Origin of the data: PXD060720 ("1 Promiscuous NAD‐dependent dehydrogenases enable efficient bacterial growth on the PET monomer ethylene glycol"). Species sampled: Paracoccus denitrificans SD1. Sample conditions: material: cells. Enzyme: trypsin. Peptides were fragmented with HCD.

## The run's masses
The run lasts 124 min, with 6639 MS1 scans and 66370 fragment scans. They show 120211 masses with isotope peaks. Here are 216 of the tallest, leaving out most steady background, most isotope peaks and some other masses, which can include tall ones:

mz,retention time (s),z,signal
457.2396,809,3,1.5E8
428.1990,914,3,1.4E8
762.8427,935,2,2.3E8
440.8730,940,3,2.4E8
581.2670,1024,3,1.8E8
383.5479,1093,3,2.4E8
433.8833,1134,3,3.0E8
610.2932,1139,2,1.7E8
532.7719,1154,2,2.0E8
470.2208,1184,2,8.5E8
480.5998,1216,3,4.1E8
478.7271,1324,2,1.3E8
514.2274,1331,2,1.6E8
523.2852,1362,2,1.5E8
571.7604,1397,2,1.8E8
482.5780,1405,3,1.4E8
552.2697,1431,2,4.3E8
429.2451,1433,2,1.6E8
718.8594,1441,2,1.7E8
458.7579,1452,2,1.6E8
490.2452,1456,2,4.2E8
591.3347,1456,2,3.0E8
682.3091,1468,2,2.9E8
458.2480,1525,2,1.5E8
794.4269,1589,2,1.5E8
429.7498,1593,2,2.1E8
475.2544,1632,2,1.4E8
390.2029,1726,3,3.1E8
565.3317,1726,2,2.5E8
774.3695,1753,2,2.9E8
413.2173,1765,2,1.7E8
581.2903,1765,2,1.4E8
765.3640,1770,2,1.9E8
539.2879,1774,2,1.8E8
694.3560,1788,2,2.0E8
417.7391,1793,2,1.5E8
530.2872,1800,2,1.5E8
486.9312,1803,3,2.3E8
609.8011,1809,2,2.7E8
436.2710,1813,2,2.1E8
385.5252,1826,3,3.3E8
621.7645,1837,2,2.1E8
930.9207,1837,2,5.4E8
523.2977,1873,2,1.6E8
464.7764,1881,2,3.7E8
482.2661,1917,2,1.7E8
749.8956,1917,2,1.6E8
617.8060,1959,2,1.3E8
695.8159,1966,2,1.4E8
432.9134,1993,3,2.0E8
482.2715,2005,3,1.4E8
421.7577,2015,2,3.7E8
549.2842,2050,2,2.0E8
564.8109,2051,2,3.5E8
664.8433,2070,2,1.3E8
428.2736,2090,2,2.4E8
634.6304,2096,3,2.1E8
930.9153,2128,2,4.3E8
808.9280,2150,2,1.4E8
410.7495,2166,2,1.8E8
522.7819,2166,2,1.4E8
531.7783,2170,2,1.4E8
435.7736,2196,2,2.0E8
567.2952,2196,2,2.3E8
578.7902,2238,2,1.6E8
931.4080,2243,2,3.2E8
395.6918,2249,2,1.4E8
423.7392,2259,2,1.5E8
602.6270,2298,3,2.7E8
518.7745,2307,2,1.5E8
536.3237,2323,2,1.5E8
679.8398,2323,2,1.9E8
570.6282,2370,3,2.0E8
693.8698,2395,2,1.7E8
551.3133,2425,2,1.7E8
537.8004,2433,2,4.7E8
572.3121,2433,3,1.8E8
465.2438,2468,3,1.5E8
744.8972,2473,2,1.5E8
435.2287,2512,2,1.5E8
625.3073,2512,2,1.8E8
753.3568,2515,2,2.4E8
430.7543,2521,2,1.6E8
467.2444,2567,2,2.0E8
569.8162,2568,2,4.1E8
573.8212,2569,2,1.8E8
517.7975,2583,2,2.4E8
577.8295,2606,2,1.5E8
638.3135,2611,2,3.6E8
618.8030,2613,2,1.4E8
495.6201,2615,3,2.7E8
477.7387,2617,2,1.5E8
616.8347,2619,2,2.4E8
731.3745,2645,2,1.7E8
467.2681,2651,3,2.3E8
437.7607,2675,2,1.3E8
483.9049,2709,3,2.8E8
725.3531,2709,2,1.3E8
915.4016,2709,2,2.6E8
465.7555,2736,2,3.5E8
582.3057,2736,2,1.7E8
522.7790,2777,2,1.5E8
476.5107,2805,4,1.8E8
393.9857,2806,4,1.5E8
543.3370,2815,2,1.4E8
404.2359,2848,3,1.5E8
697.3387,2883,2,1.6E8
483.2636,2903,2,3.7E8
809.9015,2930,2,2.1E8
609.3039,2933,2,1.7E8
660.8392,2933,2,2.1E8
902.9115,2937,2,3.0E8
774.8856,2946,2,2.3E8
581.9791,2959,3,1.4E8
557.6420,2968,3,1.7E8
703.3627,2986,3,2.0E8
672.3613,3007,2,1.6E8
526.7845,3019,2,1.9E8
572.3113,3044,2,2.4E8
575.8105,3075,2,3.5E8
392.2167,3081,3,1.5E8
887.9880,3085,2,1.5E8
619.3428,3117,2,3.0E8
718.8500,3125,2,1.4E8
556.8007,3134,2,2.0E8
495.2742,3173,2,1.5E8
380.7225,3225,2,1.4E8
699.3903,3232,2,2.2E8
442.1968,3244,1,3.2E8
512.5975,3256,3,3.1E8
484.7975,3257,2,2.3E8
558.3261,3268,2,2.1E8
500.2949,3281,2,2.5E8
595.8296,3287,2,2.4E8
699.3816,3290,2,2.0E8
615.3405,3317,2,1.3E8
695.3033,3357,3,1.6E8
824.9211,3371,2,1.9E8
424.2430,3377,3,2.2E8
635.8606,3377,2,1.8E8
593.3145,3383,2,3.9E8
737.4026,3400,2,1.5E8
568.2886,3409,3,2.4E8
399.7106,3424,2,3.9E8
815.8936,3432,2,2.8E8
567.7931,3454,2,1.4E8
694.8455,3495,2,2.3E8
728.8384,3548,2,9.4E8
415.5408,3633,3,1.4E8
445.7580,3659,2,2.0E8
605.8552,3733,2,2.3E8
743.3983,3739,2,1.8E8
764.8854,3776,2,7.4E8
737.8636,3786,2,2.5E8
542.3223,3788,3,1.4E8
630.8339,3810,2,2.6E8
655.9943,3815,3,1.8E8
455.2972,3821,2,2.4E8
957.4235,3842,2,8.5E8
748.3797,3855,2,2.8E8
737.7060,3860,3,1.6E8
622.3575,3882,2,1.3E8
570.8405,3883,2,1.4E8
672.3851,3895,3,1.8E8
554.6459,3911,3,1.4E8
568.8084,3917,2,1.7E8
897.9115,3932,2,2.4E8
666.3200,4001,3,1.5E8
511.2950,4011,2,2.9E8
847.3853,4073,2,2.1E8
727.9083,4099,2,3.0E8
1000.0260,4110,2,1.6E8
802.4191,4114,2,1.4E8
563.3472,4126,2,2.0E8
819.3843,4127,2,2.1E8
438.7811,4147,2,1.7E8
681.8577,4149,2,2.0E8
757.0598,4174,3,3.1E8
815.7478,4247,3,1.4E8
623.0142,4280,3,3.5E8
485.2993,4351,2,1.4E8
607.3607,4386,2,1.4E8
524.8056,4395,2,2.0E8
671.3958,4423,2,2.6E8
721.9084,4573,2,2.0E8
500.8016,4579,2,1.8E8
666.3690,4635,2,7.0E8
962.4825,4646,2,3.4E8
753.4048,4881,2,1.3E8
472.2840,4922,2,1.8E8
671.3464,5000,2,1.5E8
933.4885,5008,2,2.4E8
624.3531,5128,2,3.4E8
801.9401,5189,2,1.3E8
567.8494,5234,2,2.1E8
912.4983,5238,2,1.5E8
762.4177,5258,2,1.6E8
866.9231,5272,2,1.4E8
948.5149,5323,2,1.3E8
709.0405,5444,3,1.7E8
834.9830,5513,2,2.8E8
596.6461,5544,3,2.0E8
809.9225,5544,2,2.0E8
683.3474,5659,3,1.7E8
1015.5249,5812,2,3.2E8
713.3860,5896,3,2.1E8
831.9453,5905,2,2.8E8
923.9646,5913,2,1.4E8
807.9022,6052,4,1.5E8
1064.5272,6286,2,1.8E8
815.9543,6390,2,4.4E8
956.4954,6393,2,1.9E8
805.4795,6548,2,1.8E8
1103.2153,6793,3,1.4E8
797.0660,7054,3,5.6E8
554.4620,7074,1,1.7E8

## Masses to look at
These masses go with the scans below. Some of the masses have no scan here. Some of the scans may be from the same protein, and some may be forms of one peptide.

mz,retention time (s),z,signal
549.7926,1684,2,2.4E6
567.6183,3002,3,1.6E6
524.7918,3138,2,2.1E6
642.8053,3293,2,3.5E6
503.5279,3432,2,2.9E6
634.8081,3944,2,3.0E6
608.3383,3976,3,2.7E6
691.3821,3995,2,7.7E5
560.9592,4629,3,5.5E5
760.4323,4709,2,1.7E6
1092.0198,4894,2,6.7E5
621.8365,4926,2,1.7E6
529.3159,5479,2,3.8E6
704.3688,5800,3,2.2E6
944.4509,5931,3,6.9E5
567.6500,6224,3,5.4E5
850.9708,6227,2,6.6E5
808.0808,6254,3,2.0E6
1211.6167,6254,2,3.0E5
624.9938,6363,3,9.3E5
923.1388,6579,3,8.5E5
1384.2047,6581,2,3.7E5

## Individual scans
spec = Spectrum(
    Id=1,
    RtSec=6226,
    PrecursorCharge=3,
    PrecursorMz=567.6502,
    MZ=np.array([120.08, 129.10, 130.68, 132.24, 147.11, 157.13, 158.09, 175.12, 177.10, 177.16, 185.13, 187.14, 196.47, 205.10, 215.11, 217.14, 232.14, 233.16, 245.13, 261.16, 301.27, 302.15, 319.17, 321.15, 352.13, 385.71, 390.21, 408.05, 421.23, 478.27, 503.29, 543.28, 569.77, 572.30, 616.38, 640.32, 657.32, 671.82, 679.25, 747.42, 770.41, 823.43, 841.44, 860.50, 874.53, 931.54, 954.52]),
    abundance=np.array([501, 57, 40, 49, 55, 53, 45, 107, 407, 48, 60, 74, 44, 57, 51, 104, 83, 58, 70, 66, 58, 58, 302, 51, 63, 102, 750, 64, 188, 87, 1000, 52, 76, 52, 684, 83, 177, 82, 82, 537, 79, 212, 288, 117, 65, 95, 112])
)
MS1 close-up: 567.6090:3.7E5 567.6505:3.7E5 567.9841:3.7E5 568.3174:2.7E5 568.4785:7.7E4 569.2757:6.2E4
Putative peptide: QVEQTAIALMLIASGR
Match confidence: 99%
From: HTH-type transcriptional regulator MetR (Pden_2318, A1B4G5)
Peaks accounted for: {"y1+": 175.12, "y2+": 232.14, "y3+": 319.17, "y4+": 390.21, "y5+": 503.29, "y6+": 616.38, "y7+": 747.42, "y8+": 860.50, "y9+": 931.54, "b6+": 657.32, "b7+": 770.41, "b8+": 841.44, "b9+": 954.52, "y1-NH3+": 158.09, "y2-NH3+": 215.11, "y3-NH3+": 302.15, "b8-H2O+": 823.43, "int AI-CO": 157.13, "int AI": 185.13, "int LM-CO": 217.14, "int LM": 245.13}

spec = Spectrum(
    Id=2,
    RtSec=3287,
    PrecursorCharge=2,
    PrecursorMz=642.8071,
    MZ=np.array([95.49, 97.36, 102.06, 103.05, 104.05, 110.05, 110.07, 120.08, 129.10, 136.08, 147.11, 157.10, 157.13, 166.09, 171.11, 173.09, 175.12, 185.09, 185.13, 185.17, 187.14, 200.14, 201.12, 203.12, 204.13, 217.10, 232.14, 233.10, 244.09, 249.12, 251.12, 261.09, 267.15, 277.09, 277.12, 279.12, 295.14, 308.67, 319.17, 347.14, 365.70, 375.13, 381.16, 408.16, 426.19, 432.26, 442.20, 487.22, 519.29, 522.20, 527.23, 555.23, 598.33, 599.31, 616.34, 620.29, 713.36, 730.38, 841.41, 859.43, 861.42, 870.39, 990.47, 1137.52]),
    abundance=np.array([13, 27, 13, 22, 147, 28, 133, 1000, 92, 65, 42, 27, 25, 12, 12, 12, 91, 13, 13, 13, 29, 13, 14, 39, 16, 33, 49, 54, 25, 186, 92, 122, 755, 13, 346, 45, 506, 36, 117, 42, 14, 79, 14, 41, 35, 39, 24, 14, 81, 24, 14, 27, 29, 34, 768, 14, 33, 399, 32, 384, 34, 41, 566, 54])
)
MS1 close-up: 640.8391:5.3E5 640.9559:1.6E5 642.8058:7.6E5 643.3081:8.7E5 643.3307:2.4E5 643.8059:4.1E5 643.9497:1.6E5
Putative peptide: FFMENPSLSGR
Match confidence: 99%
From: Polyphosphate kinase (ppk, A1B1L3)
Peaks accounted for: {"y1+": 175.12, "y2+": 232.14, "y3+": 319.17, "y4+": 432.26, "y5+": 519.29, "y6+": 616.34, "y6++": 308.67, "y7+": 730.38, "y7++": 365.70, "y8+": 859.43, "y9+": 990.47, "b2+": 295.14, "b3+": 426.19, "b4+": 555.23, "y6-H2O+": 598.33, "y6-NH3+": 599.31, "y7-NH3+": 713.36, "y8-H2O+": 841.41, "y9-NH3++": 487.22, "a2+": 267.15, "a4+": 527.23, "int PS-CO": 157.10, "int PS": 185.09, "int SL": 201.12, "int ME-CO": 233.10, "int EN": 244.09, "int FM-CO": 251.12, "int ME": 261.09, "int FM": 279.12, "int MEN": 375.13, "int FME": 408.16, "int FMEN": 522.20, "imm. E": 102.06, "imm. M": 104.05, "imm. F": 120.08}

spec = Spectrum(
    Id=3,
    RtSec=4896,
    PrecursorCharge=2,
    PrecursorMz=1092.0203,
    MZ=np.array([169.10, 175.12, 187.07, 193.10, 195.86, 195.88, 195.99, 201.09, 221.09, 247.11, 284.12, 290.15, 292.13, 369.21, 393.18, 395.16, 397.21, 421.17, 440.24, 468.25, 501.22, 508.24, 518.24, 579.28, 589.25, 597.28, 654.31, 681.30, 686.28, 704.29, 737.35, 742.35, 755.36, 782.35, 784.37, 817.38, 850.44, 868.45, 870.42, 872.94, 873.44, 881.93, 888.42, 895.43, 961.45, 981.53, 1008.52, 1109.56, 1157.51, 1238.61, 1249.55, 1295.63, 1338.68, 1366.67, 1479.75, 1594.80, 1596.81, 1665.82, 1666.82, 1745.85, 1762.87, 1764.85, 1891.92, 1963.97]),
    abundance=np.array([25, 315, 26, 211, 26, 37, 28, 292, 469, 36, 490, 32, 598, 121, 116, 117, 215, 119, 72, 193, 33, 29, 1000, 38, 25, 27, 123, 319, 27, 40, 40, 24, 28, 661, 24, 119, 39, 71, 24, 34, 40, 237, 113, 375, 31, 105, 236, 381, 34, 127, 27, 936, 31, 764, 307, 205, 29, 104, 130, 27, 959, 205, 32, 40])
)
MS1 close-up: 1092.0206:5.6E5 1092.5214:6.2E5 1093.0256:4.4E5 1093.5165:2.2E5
Putative peptide: GYAEPADLAGETLITYPMDR
Match confidence: 99%
From: HTH-type transcriptional regulator MetR (Pden_2318, A1B4G5)
Peaks accounted for: {"y1+": 175.12, "y2+": 290.15, "y4+": 518.24, "y5+": 681.30, "y6+": 782.35, "y7+": 895.43, "y8+": 1008.52, "y9+": 1109.56, "y10+": 1238.61, "y11+": 1295.63, "y12+": 1366.67, "y13+": 1479.75, "y16++": 881.93, "y17+": 1891.92, "b2+": 221.09, "b3+": 292.13, "b4+": 421.17, "b7+": 704.29, "b8+": 817.38, "b9+": 888.42, "b17+": 1762.87, "y4-NH3+": 501.22, "y16-NH3+": 1745.85, "y16-H2O++": 872.94, "b7-H2O+": 686.28, "b12-H2O+": 1157.51, "a2+": 193.10, "a4+": 393.18, "int PA": 169.10, "int AD": 187.07, "int AE": 201.09, "int PAD": 284.12, "int PADL": 397.21, "int PADLA": 468.25, "y16-H2O++ 13C": 873.44}

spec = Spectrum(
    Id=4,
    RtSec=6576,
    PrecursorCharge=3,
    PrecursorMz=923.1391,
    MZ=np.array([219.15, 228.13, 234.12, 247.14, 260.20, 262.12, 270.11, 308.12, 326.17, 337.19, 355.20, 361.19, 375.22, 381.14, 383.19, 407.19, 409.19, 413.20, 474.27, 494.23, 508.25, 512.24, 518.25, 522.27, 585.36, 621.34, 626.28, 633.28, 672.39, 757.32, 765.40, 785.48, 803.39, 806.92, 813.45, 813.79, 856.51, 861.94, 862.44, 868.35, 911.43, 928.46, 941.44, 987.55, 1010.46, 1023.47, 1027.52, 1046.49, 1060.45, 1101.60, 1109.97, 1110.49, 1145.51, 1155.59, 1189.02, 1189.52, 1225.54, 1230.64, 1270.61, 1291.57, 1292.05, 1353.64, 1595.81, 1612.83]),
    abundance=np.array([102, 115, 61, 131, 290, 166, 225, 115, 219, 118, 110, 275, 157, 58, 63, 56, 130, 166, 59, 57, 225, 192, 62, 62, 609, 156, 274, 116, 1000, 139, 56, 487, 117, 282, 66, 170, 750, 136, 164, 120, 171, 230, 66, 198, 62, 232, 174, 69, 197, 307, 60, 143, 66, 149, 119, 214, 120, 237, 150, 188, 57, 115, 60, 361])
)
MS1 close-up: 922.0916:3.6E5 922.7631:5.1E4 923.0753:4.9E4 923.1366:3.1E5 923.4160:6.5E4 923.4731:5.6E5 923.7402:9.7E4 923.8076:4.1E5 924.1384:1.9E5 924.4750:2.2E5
Putative peptide: VFNFLSGYVQPDGLENMAISPIDLK
Match confidence: 99%
From: Polyphosphate kinase (ppk, A1B1L3)
Peaks accounted for: {"y2+": 260.20, "y3+": 375.22, "y5+": 585.36, "y6+": 672.39, "y7+": 785.48, "y8+": 856.51, "y9+": 987.55, "y10+": 1101.60, "y11+": 1230.64, "y15+": 1612.83, "y15++": 806.92, "b2+": 247.14, "b3+": 361.19, "b4+": 508.25, "b5+": 621.34, "b7+": 765.40, "b8+": 928.46, "b9+": 1027.52, "b10+": 1155.59, "y15-NH3+": 1595.81, "y16-H2O++": 861.94, "y16-NH3++": 862.44, "b8-NH3+": 911.43, "a2+": 219.15, "int VQ": 228.13, "int FN-CO": 234.12, "int FN": 262.12, "int PDG": 270.11, "int SGY": 308.12, "int PID": 326.17, "int PDGL": 383.19, "int SGYV": 407.19, "int FNF": 409.19, "int SPID": 413.20, "int PDGLE": 512.24, "int FNFL": 522.27, "int PDGLEN": 626.28}

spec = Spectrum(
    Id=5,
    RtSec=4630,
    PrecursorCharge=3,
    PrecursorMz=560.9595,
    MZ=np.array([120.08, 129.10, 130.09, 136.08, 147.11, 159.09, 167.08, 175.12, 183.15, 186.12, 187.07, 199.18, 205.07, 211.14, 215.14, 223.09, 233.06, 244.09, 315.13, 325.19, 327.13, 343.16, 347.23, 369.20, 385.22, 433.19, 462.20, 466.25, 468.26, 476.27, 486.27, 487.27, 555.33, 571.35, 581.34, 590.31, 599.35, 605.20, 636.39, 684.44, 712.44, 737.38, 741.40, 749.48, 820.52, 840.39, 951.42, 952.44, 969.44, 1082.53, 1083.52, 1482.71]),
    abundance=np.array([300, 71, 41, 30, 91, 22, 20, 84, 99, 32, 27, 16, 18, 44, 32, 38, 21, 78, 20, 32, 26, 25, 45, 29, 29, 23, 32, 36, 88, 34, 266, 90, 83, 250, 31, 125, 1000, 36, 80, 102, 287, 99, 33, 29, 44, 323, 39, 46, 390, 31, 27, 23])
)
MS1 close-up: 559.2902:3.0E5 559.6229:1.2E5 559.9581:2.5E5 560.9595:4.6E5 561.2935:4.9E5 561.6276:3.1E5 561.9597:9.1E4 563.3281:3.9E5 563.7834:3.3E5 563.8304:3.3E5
Putative peptide: RVETLIECFNETVK
Match confidence: 90%
From: Polyphosphate kinase (ppk, A1B1L3)
Peaks accounted for: {"y1+": 147.11, "y3+": 347.23, "y4+": 476.27, "y5+": 590.31, "y6+": 737.38, "y6++": 369.20, "y7+": 840.39, "y8+": 969.44, "y9+": 1082.53, "b3+": 385.22, "b4+": 486.27, "b5+": 599.35, "b6+": 712.44, "y1-H2O+": 129.10, "y1-NH3+": 130.09, "y8-H2O+": 951.42, "b2-NH3++": 120.08, "b4-H2O+": 468.26, "b5-H2O+": 581.34, "a5+": 571.35, "a6+": 684.44, "int EC-CO": 205.07, "int TL": 215.14, "int EC": 233.06, "int NE": 244.09}

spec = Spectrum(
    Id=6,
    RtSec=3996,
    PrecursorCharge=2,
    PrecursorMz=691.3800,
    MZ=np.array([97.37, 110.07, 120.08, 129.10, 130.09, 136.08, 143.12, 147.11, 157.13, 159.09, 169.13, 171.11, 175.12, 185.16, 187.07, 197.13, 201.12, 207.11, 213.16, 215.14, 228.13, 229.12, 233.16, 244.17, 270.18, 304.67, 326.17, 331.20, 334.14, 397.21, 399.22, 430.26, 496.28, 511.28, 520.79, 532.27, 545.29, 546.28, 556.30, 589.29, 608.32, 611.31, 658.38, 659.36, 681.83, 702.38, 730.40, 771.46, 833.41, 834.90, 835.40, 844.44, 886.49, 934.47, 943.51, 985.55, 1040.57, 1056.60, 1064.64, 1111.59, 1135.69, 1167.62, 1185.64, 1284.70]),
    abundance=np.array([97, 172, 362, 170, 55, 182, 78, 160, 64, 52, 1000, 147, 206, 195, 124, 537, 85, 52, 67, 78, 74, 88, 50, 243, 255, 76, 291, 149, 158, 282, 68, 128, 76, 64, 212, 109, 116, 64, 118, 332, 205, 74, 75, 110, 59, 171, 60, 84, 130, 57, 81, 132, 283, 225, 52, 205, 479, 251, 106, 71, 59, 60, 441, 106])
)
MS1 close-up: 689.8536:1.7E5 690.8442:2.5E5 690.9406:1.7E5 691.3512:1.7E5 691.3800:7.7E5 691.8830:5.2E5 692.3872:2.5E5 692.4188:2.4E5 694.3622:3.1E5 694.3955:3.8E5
Putative peptide: unknown
Several fragments fit a peptide of similar m/z: GEFLTMLGPSGSGK, 2+, precursor 690.84. Ions: y1+ 147.11, b2+ 187.07, b3+ 334.14, y6+ 532.27, y7+ 589.29, y8+ 702.38, y9+ 833.41, y10+ 934.47

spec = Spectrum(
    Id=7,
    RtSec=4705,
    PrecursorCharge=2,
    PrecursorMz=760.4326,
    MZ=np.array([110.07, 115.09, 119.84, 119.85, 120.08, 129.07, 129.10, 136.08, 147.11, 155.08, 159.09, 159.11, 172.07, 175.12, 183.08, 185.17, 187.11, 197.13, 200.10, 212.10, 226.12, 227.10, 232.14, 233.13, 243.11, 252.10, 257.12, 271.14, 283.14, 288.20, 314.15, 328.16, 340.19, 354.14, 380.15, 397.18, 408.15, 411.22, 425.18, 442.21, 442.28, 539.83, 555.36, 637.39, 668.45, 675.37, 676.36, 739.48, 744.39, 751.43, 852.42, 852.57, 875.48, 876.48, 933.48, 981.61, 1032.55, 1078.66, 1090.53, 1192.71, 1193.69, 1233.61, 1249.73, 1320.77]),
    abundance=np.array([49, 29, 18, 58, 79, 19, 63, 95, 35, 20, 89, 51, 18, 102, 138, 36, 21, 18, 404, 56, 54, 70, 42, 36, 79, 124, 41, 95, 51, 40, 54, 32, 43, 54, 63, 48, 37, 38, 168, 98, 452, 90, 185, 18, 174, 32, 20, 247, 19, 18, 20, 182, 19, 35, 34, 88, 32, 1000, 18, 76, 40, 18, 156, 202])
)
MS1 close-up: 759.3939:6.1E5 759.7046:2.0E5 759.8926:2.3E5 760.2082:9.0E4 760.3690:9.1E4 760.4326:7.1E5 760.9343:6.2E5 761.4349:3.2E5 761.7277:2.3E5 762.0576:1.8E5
Putative peptide: AQAGNPELALLPLGR
Match confidence: 99%
From: HTH-type transcriptional regulator MetR (Pden_2318, A1B4G5)
Peaks accounted for: {"y1+": 175.12, "y2+": 232.14, "y4+": 442.28, "y5+": 555.36, "y6+": 668.45, "y7+": 739.48, "y8+": 852.57, "y9+": 981.61, "y10+": 1078.66, "y10++": 539.83, "y11+": 1192.71, "y12+": 1249.73, "y13+": 1320.77, "b2+": 200.10, "b3+": 271.14, "b4+": 328.16, "b5+": 442.21, "b9+": 852.42, "b2-NH3+": 183.08, "b5-NH3+": 425.18, "prec-H2O++": 751.43, "int AG": 129.07, "int GN": 172.07, "int NP": 212.10, "int PE": 227.10, "int AGN": 243.11, "int QAG": 257.12, "int PEL": 340.19, "int PELA": 411.22}

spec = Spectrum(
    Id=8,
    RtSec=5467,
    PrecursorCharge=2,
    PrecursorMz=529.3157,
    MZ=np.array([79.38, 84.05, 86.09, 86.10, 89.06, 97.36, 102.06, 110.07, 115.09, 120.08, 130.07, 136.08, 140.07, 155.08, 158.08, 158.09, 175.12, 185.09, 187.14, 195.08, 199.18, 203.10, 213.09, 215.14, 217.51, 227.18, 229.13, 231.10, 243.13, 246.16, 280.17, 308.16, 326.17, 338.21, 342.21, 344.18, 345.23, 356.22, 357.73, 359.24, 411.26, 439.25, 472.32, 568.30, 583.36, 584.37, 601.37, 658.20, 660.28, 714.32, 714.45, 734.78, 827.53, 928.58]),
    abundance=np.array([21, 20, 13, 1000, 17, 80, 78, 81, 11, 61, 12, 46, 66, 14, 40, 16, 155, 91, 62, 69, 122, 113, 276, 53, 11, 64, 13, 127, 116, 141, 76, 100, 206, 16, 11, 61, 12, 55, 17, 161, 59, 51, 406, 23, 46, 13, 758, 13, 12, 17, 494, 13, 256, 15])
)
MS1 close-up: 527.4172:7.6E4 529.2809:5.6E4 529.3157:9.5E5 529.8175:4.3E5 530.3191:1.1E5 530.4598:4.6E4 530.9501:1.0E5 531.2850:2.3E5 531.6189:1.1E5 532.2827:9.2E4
Putative peptide: ETLLELIAR
Match confidence: 99%
From: Polyphosphate kinase (ppk, A1B1L3)
Peaks accounted for: {"y1+": 175.12, "y2+": 246.16, "y3+": 359.24, "y4+": 472.32, "y5+": 601.37, "y6+": 714.45, "y6++": 357.73, "y7+": 827.53, "y8+": 928.58, "b2+": 231.10, "b3+": 344.18, "y1-NH3+": 158.09, "y2-NH3+": 229.13, "y3-NH3+": 342.21, "y5-H2O+": 583.36, "b2-H2O+": 213.09, "b3-H2O+": 326.17, "b4-H2O+": 439.25, "b5-H2O+": 568.30, "a1+": 102.06, "a2+": 203.10, "int TL-CO": 187.14, "int LL-CO": 199.18, "int TL": 215.14, "int LL": 227.18, "int LE": 243.13, "int LLE-H2O": 338.21, "int LLE": 356.22, "imm. E-H2O": 84.05, "imm. L/I": 86.10}

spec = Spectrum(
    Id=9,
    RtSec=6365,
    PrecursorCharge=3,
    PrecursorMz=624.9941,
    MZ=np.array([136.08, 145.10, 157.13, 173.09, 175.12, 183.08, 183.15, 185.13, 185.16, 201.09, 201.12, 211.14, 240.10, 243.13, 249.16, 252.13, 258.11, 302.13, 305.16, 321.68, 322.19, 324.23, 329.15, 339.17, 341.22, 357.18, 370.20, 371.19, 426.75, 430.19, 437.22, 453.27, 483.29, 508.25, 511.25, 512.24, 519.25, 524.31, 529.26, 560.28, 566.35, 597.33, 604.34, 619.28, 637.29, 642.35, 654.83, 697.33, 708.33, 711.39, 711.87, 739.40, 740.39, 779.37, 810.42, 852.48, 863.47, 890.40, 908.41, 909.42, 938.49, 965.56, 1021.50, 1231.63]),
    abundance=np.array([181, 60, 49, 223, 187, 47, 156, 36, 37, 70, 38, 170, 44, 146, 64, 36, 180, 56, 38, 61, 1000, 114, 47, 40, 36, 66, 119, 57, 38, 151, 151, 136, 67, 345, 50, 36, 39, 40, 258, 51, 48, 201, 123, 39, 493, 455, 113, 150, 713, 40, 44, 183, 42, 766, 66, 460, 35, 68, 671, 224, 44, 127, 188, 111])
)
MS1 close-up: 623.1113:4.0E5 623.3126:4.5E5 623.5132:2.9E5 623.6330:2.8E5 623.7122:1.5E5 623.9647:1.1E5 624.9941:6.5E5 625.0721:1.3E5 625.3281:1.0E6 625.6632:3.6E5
Putative peptide: TAEQVLPLIEAAEADFR
Match confidence: 99%
From: HTH-type transcriptional regulator MetR (Pden_2318, A1B4G5)
Peaks accounted for: {"y1+": 175.12, "y2+": 322.19, "y3+": 437.22, "y4+": 508.25, "y5+": 637.29, "y6+": 708.33, "y7+": 779.37, "y8+": 908.41, "y9+": 1021.50, "y9++": 511.25, "y11+": 1231.63, "b2+": 173.09, "b3+": 302.13, "b4+": 430.19, "b5+": 529.26, "b6+": 642.35, "b7+": 739.40, "b8+": 852.48, "b9+": 965.56, "y2-NH3+": 305.16, "y5-H2O+": 619.28, "y8-H2O+": 890.40, "b5-NH3+": 512.24, "a2+": 145.10, "int AE-H2O": 183.08, "int LP-CO": 183.15, "int AE": 201.09, "int LP": 211.14, "int EQ-H2O": 240.10, "int IE": 243.13, "int EQ": 258.11, "int LPL": 324.23, "int AEQ": 329.15, "int EQV-H2O": 339.17, "int QVL": 341.22, "int EQV": 357.18, "int PLIE": 453.27, "int PLIEA": 524.31}

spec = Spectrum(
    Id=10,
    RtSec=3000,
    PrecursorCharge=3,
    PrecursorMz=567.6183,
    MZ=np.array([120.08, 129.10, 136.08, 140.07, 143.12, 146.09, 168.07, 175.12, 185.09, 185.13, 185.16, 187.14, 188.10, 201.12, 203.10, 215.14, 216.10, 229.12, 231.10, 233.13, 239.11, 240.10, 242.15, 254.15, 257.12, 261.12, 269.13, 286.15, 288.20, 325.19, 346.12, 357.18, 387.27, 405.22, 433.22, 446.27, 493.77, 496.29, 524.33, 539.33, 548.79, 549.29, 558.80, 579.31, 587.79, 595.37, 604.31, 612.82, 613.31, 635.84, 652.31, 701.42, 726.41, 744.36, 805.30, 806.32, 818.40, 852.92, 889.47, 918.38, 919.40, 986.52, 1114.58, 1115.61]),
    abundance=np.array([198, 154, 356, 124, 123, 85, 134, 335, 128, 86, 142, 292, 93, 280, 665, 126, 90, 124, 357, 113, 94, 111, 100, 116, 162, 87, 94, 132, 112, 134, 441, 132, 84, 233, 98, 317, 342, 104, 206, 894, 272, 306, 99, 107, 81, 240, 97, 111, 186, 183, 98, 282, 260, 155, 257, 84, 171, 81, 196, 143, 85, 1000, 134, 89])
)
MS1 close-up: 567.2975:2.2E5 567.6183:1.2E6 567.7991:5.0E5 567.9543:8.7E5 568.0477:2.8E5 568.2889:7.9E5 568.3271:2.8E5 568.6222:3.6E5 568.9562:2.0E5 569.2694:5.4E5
Putative peptide: TEDLQQPYMAHVLR
Match confidence: 99%
From: HTH-type transcriptional regulator MetR (Pden_2318, A1B4G5)
Peaks accounted for: {"y1+": 175.12, "y2+": 288.20, "y3+": 387.27, "y4+": 524.33, "y5+": 595.37, "y6+": 726.41, "y7+": 889.47, "y8+": 986.52, "y8++": 493.77, "y9+": 1114.58, "b2+": 231.10, "b3+": 346.12, "y9-NH3++": 549.29, "y10-NH3++": 613.31, "a2+": 203.10, "int DL-CO": 201.12, "int DL": 229.12, "int PY-CO": 233.13, "int LQ": 242.15, "int QQ": 257.12, "int PY": 261.12, "int DLQ": 357.18, "imm. Y": 136.08}

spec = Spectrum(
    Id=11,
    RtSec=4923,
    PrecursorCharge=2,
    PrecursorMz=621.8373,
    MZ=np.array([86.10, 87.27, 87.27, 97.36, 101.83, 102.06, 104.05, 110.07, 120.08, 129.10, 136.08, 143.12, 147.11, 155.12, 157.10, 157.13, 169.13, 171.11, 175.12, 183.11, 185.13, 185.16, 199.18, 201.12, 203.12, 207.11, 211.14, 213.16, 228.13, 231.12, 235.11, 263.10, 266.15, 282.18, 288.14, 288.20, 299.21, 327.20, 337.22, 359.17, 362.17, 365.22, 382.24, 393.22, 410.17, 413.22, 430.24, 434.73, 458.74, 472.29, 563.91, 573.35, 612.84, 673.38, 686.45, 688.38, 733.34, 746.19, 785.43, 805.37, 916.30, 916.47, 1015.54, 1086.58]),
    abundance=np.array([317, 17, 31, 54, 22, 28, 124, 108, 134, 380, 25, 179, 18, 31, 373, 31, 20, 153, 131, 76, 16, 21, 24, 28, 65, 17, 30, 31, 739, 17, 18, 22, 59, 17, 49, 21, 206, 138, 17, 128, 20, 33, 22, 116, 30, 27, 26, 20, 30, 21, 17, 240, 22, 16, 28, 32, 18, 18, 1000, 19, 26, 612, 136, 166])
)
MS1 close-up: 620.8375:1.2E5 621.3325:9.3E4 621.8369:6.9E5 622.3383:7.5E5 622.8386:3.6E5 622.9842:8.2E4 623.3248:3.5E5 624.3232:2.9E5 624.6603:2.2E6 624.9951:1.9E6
Putative peptide: GVAVMPDWVLR
Match confidence: 99%
From: HTH-type transcriptional regulator MetR (Pden_2318, A1B4G5)
Peaks accounted for: {"y1+": 175.12, "y2+": 288.20, "y4+": 573.35, "y5+": 688.38, "y6+": 785.43, "y6++": 393.22, "y7+": 916.47, "y7++": 458.74, "y8+": 1015.54, "y9+": 1086.58, "b2+": 157.10, "b3+": 228.13, "b4+": 327.20, "a2+": 129.10, "a4+": 299.21, "prec-H2O++": 612.84, "int VA-CO": 143.12, "int VA": 171.11, "int VL-CO": 185.16, "int VM-CO": 203.12, "int VL": 213.16, "int VM": 231.12, "imm. L/I": 86.10, "imm. M": 104.05}

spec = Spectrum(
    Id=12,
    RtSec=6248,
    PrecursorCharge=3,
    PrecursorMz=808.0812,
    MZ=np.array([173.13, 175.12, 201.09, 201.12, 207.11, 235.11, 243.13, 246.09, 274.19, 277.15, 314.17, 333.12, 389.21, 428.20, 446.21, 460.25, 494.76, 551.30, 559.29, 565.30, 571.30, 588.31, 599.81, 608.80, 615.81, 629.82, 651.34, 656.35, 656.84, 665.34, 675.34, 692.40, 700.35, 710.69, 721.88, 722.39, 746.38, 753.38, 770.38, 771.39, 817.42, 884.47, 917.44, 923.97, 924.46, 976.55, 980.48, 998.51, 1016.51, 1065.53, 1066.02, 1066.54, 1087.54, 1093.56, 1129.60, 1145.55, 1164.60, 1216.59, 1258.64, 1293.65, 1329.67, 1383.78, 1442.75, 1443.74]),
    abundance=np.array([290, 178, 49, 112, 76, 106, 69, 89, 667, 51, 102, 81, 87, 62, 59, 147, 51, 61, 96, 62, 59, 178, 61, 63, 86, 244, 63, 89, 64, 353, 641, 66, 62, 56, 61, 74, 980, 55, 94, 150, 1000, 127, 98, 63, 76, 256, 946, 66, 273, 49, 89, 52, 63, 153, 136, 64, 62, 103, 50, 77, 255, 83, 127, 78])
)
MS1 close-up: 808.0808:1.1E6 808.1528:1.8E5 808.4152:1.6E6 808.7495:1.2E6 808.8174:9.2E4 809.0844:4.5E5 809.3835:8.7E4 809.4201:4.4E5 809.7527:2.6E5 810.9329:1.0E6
Putative peptide: MNSLIDKDVIEALYAASQADVR
Match confidence: 99%
From: Polyphosphate kinase (ppk, A1B1L3)
Peaks accounted for: {"y1+": 175.12, "y2+": 274.19, "y3+": 389.21, "y4+": 460.25, "y5+": 588.31, "y6+": 675.34, "y7+": 746.38, "y8+": 817.42, "y9+": 980.48, "y10+": 1093.56, "y11+": 1164.60, "y12+": 1293.65, "b2+": 246.09, "b3+": 333.12, "b4+": 446.21, "b5+": 559.29, "b8+": 917.44, "b9+": 1016.51, "b10+": 1129.60, "b10++": 565.30, "b11+": 1258.64, "b11++": 629.82, "b12+": 1329.67, "b12++": 665.34, "b13+": 1442.75, "b13++": 721.88, "b4-H2O+": 428.20, "b9-H2O+": 998.51, "b20-H2O++": 1066.02, "int SL-CO": 173.13, "int EA": 201.09, "int SL": 201.12, "int YA-CO": 207.11, "int YA": 235.11, "int IE": 243.13, "int LY": 277.15, "int IEA": 314.17, "b13++ 13C": 722.39}

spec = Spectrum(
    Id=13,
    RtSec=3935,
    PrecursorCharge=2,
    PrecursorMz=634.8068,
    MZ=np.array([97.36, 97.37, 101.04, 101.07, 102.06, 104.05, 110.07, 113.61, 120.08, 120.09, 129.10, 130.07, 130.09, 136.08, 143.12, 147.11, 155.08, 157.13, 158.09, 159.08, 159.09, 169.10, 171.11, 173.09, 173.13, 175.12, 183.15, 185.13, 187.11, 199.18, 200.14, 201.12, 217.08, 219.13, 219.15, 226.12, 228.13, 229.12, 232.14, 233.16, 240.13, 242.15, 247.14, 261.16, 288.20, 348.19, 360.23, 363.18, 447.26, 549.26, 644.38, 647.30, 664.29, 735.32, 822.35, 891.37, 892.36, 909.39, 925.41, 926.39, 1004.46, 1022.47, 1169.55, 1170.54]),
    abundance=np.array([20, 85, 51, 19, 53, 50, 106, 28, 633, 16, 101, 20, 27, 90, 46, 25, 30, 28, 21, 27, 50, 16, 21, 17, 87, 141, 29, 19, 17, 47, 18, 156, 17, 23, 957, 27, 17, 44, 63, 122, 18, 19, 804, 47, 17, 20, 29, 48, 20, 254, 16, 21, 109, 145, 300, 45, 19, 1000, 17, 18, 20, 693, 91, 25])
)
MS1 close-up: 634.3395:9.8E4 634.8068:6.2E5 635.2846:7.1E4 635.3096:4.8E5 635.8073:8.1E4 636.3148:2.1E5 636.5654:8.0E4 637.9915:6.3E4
Putative peptide: VFISSADWMGR
Match confidence: 99%
From: Polyphosphate kinase (ppk, A1B1L3)
Peaks accounted for: {"y1+": 175.12, "y2+": 232.14, "y3+": 363.18, "y4+": 549.26, "y5+": 664.29, "y6+": 735.32, "y7+": 822.35, "y8+": 909.39, "y9+": 1022.47, "y10+": 1169.55, "b2+": 247.14, "b3+": 360.23, "b4+": 447.26, "y1-NH3+": 158.09, "y8-H2O+": 891.37, "y8-NH3+": 892.36, "y9-H2O+": 1004.46, "a2+": 219.15, "int SA": 159.08, "int IS-CO": 173.13, "int IS": 201.12, "int FI-CO": 233.16, "int FI": 261.16, "int FIS": 348.19, "imm. M": 104.05, "imm. F": 120.08, "imm. W": 159.09}

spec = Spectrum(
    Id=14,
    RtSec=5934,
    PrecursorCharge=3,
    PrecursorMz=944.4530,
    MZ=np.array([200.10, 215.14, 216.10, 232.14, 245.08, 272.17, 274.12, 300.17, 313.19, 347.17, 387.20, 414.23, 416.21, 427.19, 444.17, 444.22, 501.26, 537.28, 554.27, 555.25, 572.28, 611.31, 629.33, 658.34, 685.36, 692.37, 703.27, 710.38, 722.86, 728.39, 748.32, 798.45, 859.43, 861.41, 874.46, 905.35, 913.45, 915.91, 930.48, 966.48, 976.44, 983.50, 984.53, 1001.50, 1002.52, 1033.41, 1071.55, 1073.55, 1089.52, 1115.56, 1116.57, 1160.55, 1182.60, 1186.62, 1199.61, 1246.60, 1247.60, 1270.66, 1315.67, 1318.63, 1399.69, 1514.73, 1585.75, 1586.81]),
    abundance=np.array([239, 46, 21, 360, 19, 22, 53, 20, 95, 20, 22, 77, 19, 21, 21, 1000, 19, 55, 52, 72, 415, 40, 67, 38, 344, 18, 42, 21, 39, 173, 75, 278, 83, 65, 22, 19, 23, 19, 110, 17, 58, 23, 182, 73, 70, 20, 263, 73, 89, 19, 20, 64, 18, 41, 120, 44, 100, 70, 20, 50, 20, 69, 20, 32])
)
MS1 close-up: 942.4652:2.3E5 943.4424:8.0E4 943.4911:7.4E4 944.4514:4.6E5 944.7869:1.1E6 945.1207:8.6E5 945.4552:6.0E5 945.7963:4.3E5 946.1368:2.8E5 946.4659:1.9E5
Putative peptide: AQITSQVMAANMADEAQSWLLQPDGR
Match confidence: 99%
From: Polyphosphate kinase (ppk, A1B1L3)
Peaks accounted for: {"y2+": 232.14, "y3+": 347.17, "y4+": 444.22, "y5+": 572.28, "y6+": 685.36, "y7+": 798.45, "y8+": 984.53, "y9+": 1071.55, "y10+": 1199.61, "y11+": 1270.66, "y12+": 1399.69, "y13+": 1514.73, "y14+": 1585.75, "y16++": 915.91, "b2+": 200.10, "b3+": 313.19, "b4+": 414.23, "b5+": 501.26, "b6+": 629.33, "b7+": 728.39, "b8+": 859.43, "b9+": 930.48, "b10+": 1001.50, "b11+": 1115.56, "b12+": 1246.60, "y4-NH3+": 427.19, "y5-H2O+": 554.27, "y5-NH3+": 555.25, "y10-NH3+": 1182.60, "b6-H2O+": 611.31, "b7-H2O+": 710.38, "b9-NH3+": 913.45, "b10-H2O+": 983.50, "int IT": 215.14, "int SQ": 216.10, "int DE": 245.08, "int WL-CO": 272.17, "int SW": 274.12, "int WL": 300.17, "int SWL": 387.20, "int TSQV": 416.21, "int DEAQ": 444.17, "b11+ 13C": 1116.57}

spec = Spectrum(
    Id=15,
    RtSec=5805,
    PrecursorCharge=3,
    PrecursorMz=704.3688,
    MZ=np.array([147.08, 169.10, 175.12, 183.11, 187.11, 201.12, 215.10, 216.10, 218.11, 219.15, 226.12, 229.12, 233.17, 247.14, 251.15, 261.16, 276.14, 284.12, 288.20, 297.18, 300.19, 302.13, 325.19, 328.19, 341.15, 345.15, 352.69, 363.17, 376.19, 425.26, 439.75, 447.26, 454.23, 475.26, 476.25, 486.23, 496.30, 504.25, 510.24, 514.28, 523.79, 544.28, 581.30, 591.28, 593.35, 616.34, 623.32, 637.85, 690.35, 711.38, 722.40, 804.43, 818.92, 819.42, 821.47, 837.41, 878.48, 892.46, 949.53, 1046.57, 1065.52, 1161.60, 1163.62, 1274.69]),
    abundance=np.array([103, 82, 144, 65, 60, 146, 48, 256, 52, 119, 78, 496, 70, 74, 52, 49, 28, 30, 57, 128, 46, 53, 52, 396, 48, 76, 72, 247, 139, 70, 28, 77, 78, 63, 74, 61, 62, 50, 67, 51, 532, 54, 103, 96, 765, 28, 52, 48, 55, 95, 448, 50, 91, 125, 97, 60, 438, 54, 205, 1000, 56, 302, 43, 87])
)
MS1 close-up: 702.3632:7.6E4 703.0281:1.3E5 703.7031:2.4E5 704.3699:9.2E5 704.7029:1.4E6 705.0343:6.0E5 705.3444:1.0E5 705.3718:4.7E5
Putative peptide: LDVFSQFLDPAGVEPAHLR
Match confidence: 99%
From: HTH-type transcriptional regulator MetR (Pden_2318, A1B4G5)
Peaks accounted for: {"y1+": 175.12, "y2+": 288.20, "y3+": 425.26, "y4+": 496.30, "y5+": 593.35, "y5++": 297.18, "y6+": 722.40, "y7+": 821.47, "y8+": 878.48, "y8++": 439.75, "y9+": 949.53, "y10+": 1046.57, "y10++": 523.79, "y11+": 1161.60, "y11++": 581.30, "y12+": 1274.69, "y12++": 637.85, "y13++": 711.38, "y15++": 818.92, "y16++": 892.46, "b2+": 229.12, "b3+": 328.19, "b4+": 475.26, "b6+": 690.35, "b7+": 837.41, "b9+": 1065.52, "y6-H2O++": 352.69, "y7-NH3+": 804.43, "b5-H2O+": 544.28, "a2+": 201.12, "a3+": 300.19, "a4+": 447.26, "int PA": 169.10, "int DV-CO": 187.11, "int DV": 215.10, "int SQ": 216.10, "int VF-CO": 219.15, "int PAG": 226.12, "int FL-CO": 233.17, "int VF": 247.14, "int HL": 251.15, "int FL": 261.16, "int QF": 276.14, "int DPA": 284.12, "int PAGV": 325.19, "int DPAG": 341.15, "int FSQ-H2O": 345.15, "int FSQ": 363.17, "int FLD": 376.19, "int PAGVE": 454.23, "int SQFL": 476.25, "int QFLD": 504.25, "int FSQF": 510.24, "y15++ 13C": 819.42}

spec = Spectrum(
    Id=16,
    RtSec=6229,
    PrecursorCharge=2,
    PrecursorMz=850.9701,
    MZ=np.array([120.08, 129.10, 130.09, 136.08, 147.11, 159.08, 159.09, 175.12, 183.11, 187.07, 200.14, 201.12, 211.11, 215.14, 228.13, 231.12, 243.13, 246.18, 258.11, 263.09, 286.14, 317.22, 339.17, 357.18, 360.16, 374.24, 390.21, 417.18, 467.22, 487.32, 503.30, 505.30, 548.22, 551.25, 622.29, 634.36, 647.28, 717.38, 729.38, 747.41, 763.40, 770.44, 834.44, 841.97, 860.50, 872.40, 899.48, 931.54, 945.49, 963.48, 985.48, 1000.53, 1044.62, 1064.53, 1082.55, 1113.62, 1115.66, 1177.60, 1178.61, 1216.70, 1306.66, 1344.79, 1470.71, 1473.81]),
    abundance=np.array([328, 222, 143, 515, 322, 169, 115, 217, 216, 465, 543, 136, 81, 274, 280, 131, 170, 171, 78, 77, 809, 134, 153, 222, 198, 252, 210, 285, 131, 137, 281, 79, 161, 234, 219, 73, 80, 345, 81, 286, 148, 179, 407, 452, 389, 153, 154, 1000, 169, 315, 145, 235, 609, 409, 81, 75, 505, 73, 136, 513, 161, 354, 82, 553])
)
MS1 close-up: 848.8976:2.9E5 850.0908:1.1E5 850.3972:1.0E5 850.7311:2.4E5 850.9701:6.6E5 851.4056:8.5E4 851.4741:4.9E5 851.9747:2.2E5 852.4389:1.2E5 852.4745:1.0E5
The same neutral mass as scan 1, in a different charge state and at about the same time. The peaks in common include that scan's y1+, y4+, y5+, y7+, y8+ and y9+.
Putative peptide: QVEQTAIALMLIASGR
Match confidence: 99%
From: HTH-type transcriptional regulator MetR (Pden_2318, A1B4G5)
Peaks accounted for: {"y1+": 175.12, "y4+": 390.21, "y5+": 503.30, "y7+": 747.41, "y8+": 860.50, "y9+": 931.54, "y10+": 1044.62, "y11+": 1115.66, "y12+": 1216.70, "y13+": 1344.79, "y14+": 1473.81, "b2+": 228.13, "b3+": 357.18, "b2-NH3+": 211.11, "b3-H2O+": 339.17, "b4-H2O+": 467.22, "a2+": 200.14, "prec-H2O++": 841.97, "int AS": 159.08, "int EQ": 258.11}

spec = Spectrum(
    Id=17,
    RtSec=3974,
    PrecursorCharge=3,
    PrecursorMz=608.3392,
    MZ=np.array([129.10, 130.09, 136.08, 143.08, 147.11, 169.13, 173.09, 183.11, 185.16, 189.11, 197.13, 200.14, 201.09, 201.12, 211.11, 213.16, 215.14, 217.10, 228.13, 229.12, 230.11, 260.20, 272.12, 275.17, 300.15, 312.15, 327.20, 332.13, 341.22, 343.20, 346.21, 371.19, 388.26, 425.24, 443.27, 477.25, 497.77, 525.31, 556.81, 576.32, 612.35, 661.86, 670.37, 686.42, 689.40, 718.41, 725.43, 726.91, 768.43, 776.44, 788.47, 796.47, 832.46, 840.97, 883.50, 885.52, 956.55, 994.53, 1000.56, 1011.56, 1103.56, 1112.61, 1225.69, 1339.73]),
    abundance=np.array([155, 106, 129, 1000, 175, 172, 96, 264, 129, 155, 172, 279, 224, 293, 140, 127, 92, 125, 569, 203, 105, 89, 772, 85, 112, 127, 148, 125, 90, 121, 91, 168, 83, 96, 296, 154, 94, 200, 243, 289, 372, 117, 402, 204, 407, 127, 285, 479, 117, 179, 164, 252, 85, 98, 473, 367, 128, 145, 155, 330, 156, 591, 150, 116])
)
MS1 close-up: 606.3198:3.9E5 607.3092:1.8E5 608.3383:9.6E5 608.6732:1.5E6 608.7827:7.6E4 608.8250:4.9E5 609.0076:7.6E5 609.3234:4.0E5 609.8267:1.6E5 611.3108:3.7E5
Putative peptide: AAEVLNLTQSALSHQIK
Match confidence: 99%
From: HTH-type transcriptional regulator MetR (Pden_2318, A1B4G5)
Peaks accounted for: {"y1+": 147.11, "y2+": 260.20, "y3+": 388.26, "y4+": 525.31, "y5+": 612.35, "y6+": 725.43, "y7+": 796.47, "y8+": 883.50, "y9+": 1011.56, "y10+": 1112.61, "y10++": 556.81, "y11+": 1225.69, "y12+": 1339.73, "y12++": 670.37, "y13++": 726.91, "y14++": 776.44, "y15++": 840.97, "b2+": 143.08, "b3+": 272.12, "b4+": 371.19, "y1-H2O+": 129.10, "y1-NH3+": 130.09, "y9-NH3+": 994.53, "y9-NH3++": 497.77, "y12-NH3++": 661.86, "y13-NH3++": 718.41, "y15-NH3++": 832.46, "a4+": 343.20, "int AE-CO": 173.09, "int LS-H2O": 183.11, "int VL-CO": 185.16, "int LT-H2O": 197.13, "int LN-CO": 200.14, "int AE": 201.09, "int LS": 201.12, "int EV-H2O": 211.11, "int VL": 213.16, "int LT": 215.14, "int LN": 228.13, "int EV": 229.12, "int TQ": 230.11, "int AEV": 300.15, "int VLN": 327.20, "int LNL": 341.22}

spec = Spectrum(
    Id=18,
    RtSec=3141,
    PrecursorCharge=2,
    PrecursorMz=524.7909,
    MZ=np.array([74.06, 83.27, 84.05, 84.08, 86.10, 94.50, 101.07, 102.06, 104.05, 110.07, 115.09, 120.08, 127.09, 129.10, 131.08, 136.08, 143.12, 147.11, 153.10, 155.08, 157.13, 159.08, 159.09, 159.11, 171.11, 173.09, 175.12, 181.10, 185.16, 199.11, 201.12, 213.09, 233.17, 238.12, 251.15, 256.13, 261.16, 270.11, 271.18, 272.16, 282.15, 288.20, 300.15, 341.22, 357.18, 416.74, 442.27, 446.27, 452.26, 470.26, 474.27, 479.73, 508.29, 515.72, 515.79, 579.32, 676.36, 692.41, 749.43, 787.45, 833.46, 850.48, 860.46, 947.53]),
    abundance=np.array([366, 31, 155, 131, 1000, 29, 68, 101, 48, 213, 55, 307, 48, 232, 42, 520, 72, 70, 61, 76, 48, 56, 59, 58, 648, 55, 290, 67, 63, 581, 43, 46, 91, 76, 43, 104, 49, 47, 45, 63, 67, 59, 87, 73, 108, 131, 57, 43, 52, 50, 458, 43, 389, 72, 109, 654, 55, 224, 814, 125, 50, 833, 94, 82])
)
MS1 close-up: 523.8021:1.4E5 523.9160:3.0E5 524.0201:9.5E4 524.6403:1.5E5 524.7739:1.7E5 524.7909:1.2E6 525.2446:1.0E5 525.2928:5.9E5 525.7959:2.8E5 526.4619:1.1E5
Putative peptide: TPTGLAGYLR
Match confidence: 99%
From: Nicotinamidase (Pden_0851, A1B0B9)
Peaks accounted for: {"y1+": 175.12, "y2+": 288.20, "y4+": 508.29, "y5+": 579.32, "y6+": 692.41, "y7+": 749.43, "y8+": 850.48, "y9+": 947.53, "y9++": 474.27, "b2+": 199.11, "b3+": 300.15, "b4+": 357.18, "b5+": 470.26, "y2-NH3+": 271.18, "y8-NH3+": 833.46, "y8-H2O++": 416.74, "b2-H2O+": 181.10, "b3-H2O+": 282.15, "b5-H2O+": 452.26, "a1+": 74.06, "a2+": 171.11, "a3+": 272.16, "a5+": 442.27, "prec-H2O++": 515.79, "int TG-CO": 131.08, "int TG": 159.08, "int PTG-H2O": 238.12, "int PTG": 256.13, "imm. L/I": 86.10, "imm. Y": 136.08}

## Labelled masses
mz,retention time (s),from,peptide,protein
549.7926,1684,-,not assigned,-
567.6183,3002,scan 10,TEDLQQPYMAHVLR,HTH-type transcriptional regulator MetR (A1B4G5)
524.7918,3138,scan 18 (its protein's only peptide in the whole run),TPTGLAGYLR,Nicotinamidase (A1B0B9) (rests on one peptide)
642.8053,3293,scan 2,FFMENPSLSGR,ppk
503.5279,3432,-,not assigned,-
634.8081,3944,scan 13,VFISSADWMGR,ppk
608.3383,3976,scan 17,AAEVLNLTQSALSHQIK,HTH-type transcriptional regulator MetR (A1B4G5)
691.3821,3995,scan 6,not assigned,-
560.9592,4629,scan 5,RVETLIECFNETVK,ppk
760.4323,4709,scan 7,AQAGNPELALLPLGR,HTH-type transcriptional regulator MetR (A1B4G5)
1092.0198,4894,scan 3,GYAEPADLAGETLITYPMDR,HTH-type transcriptional regulator MetR (A1B4G5)
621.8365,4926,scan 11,GVAVMPDWVLR,HTH-type transcriptional regulator MetR (A1B4G5)
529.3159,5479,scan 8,ETLLELIAR,ppk
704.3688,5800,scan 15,LDVFSQFLDPAGVEPAHLR,HTH-type transcriptional regulator MetR (A1B4G5)
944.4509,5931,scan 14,AQITSQVMAANMADEAQSWLLQPDGR,ppk
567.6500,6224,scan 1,QVEQTAIALMLIASGR,HTH-type transcriptional regulator MetR (A1B4G5)
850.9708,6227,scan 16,QVEQTAIALMLIASGR,HTH-type transcriptional regulator MetR (A1B4G5)
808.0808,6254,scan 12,MNSLIDKDVIEALYAASQADVR,ppk
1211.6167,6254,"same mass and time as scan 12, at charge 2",MNSLIDKDVIEALYAASQADVR,ppk
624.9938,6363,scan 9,TAEQVLPLIEAAEADFR,HTH-type transcriptional regulator MetR (A1B4G5)
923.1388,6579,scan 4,VFNFLSGYVQPDGLENMAISPIDLK,ppk
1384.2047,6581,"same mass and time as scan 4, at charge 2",VFNFLSGYVQPDGLENMAISPIDLK,ppk

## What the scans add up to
- Scans 1, 3, 7, 9, 10, 11, 15, 16 and 17: 8 peptides of HTH-type transcriptional regulator MetR (Pden_2318, A1B4G5). These scans cover residues 23-39, 69-85, 181-200, 203-263 and 276-289 of its 305 residues.
- Scans 2, 4, 5, 8, 12, 13 and 14: 7 peptides of Polyphosphate kinase (ppk, A1B1L3). These scans cover residues 499-532, 549-570, 623-633, 638-677 and 695-705 of its 721 residues.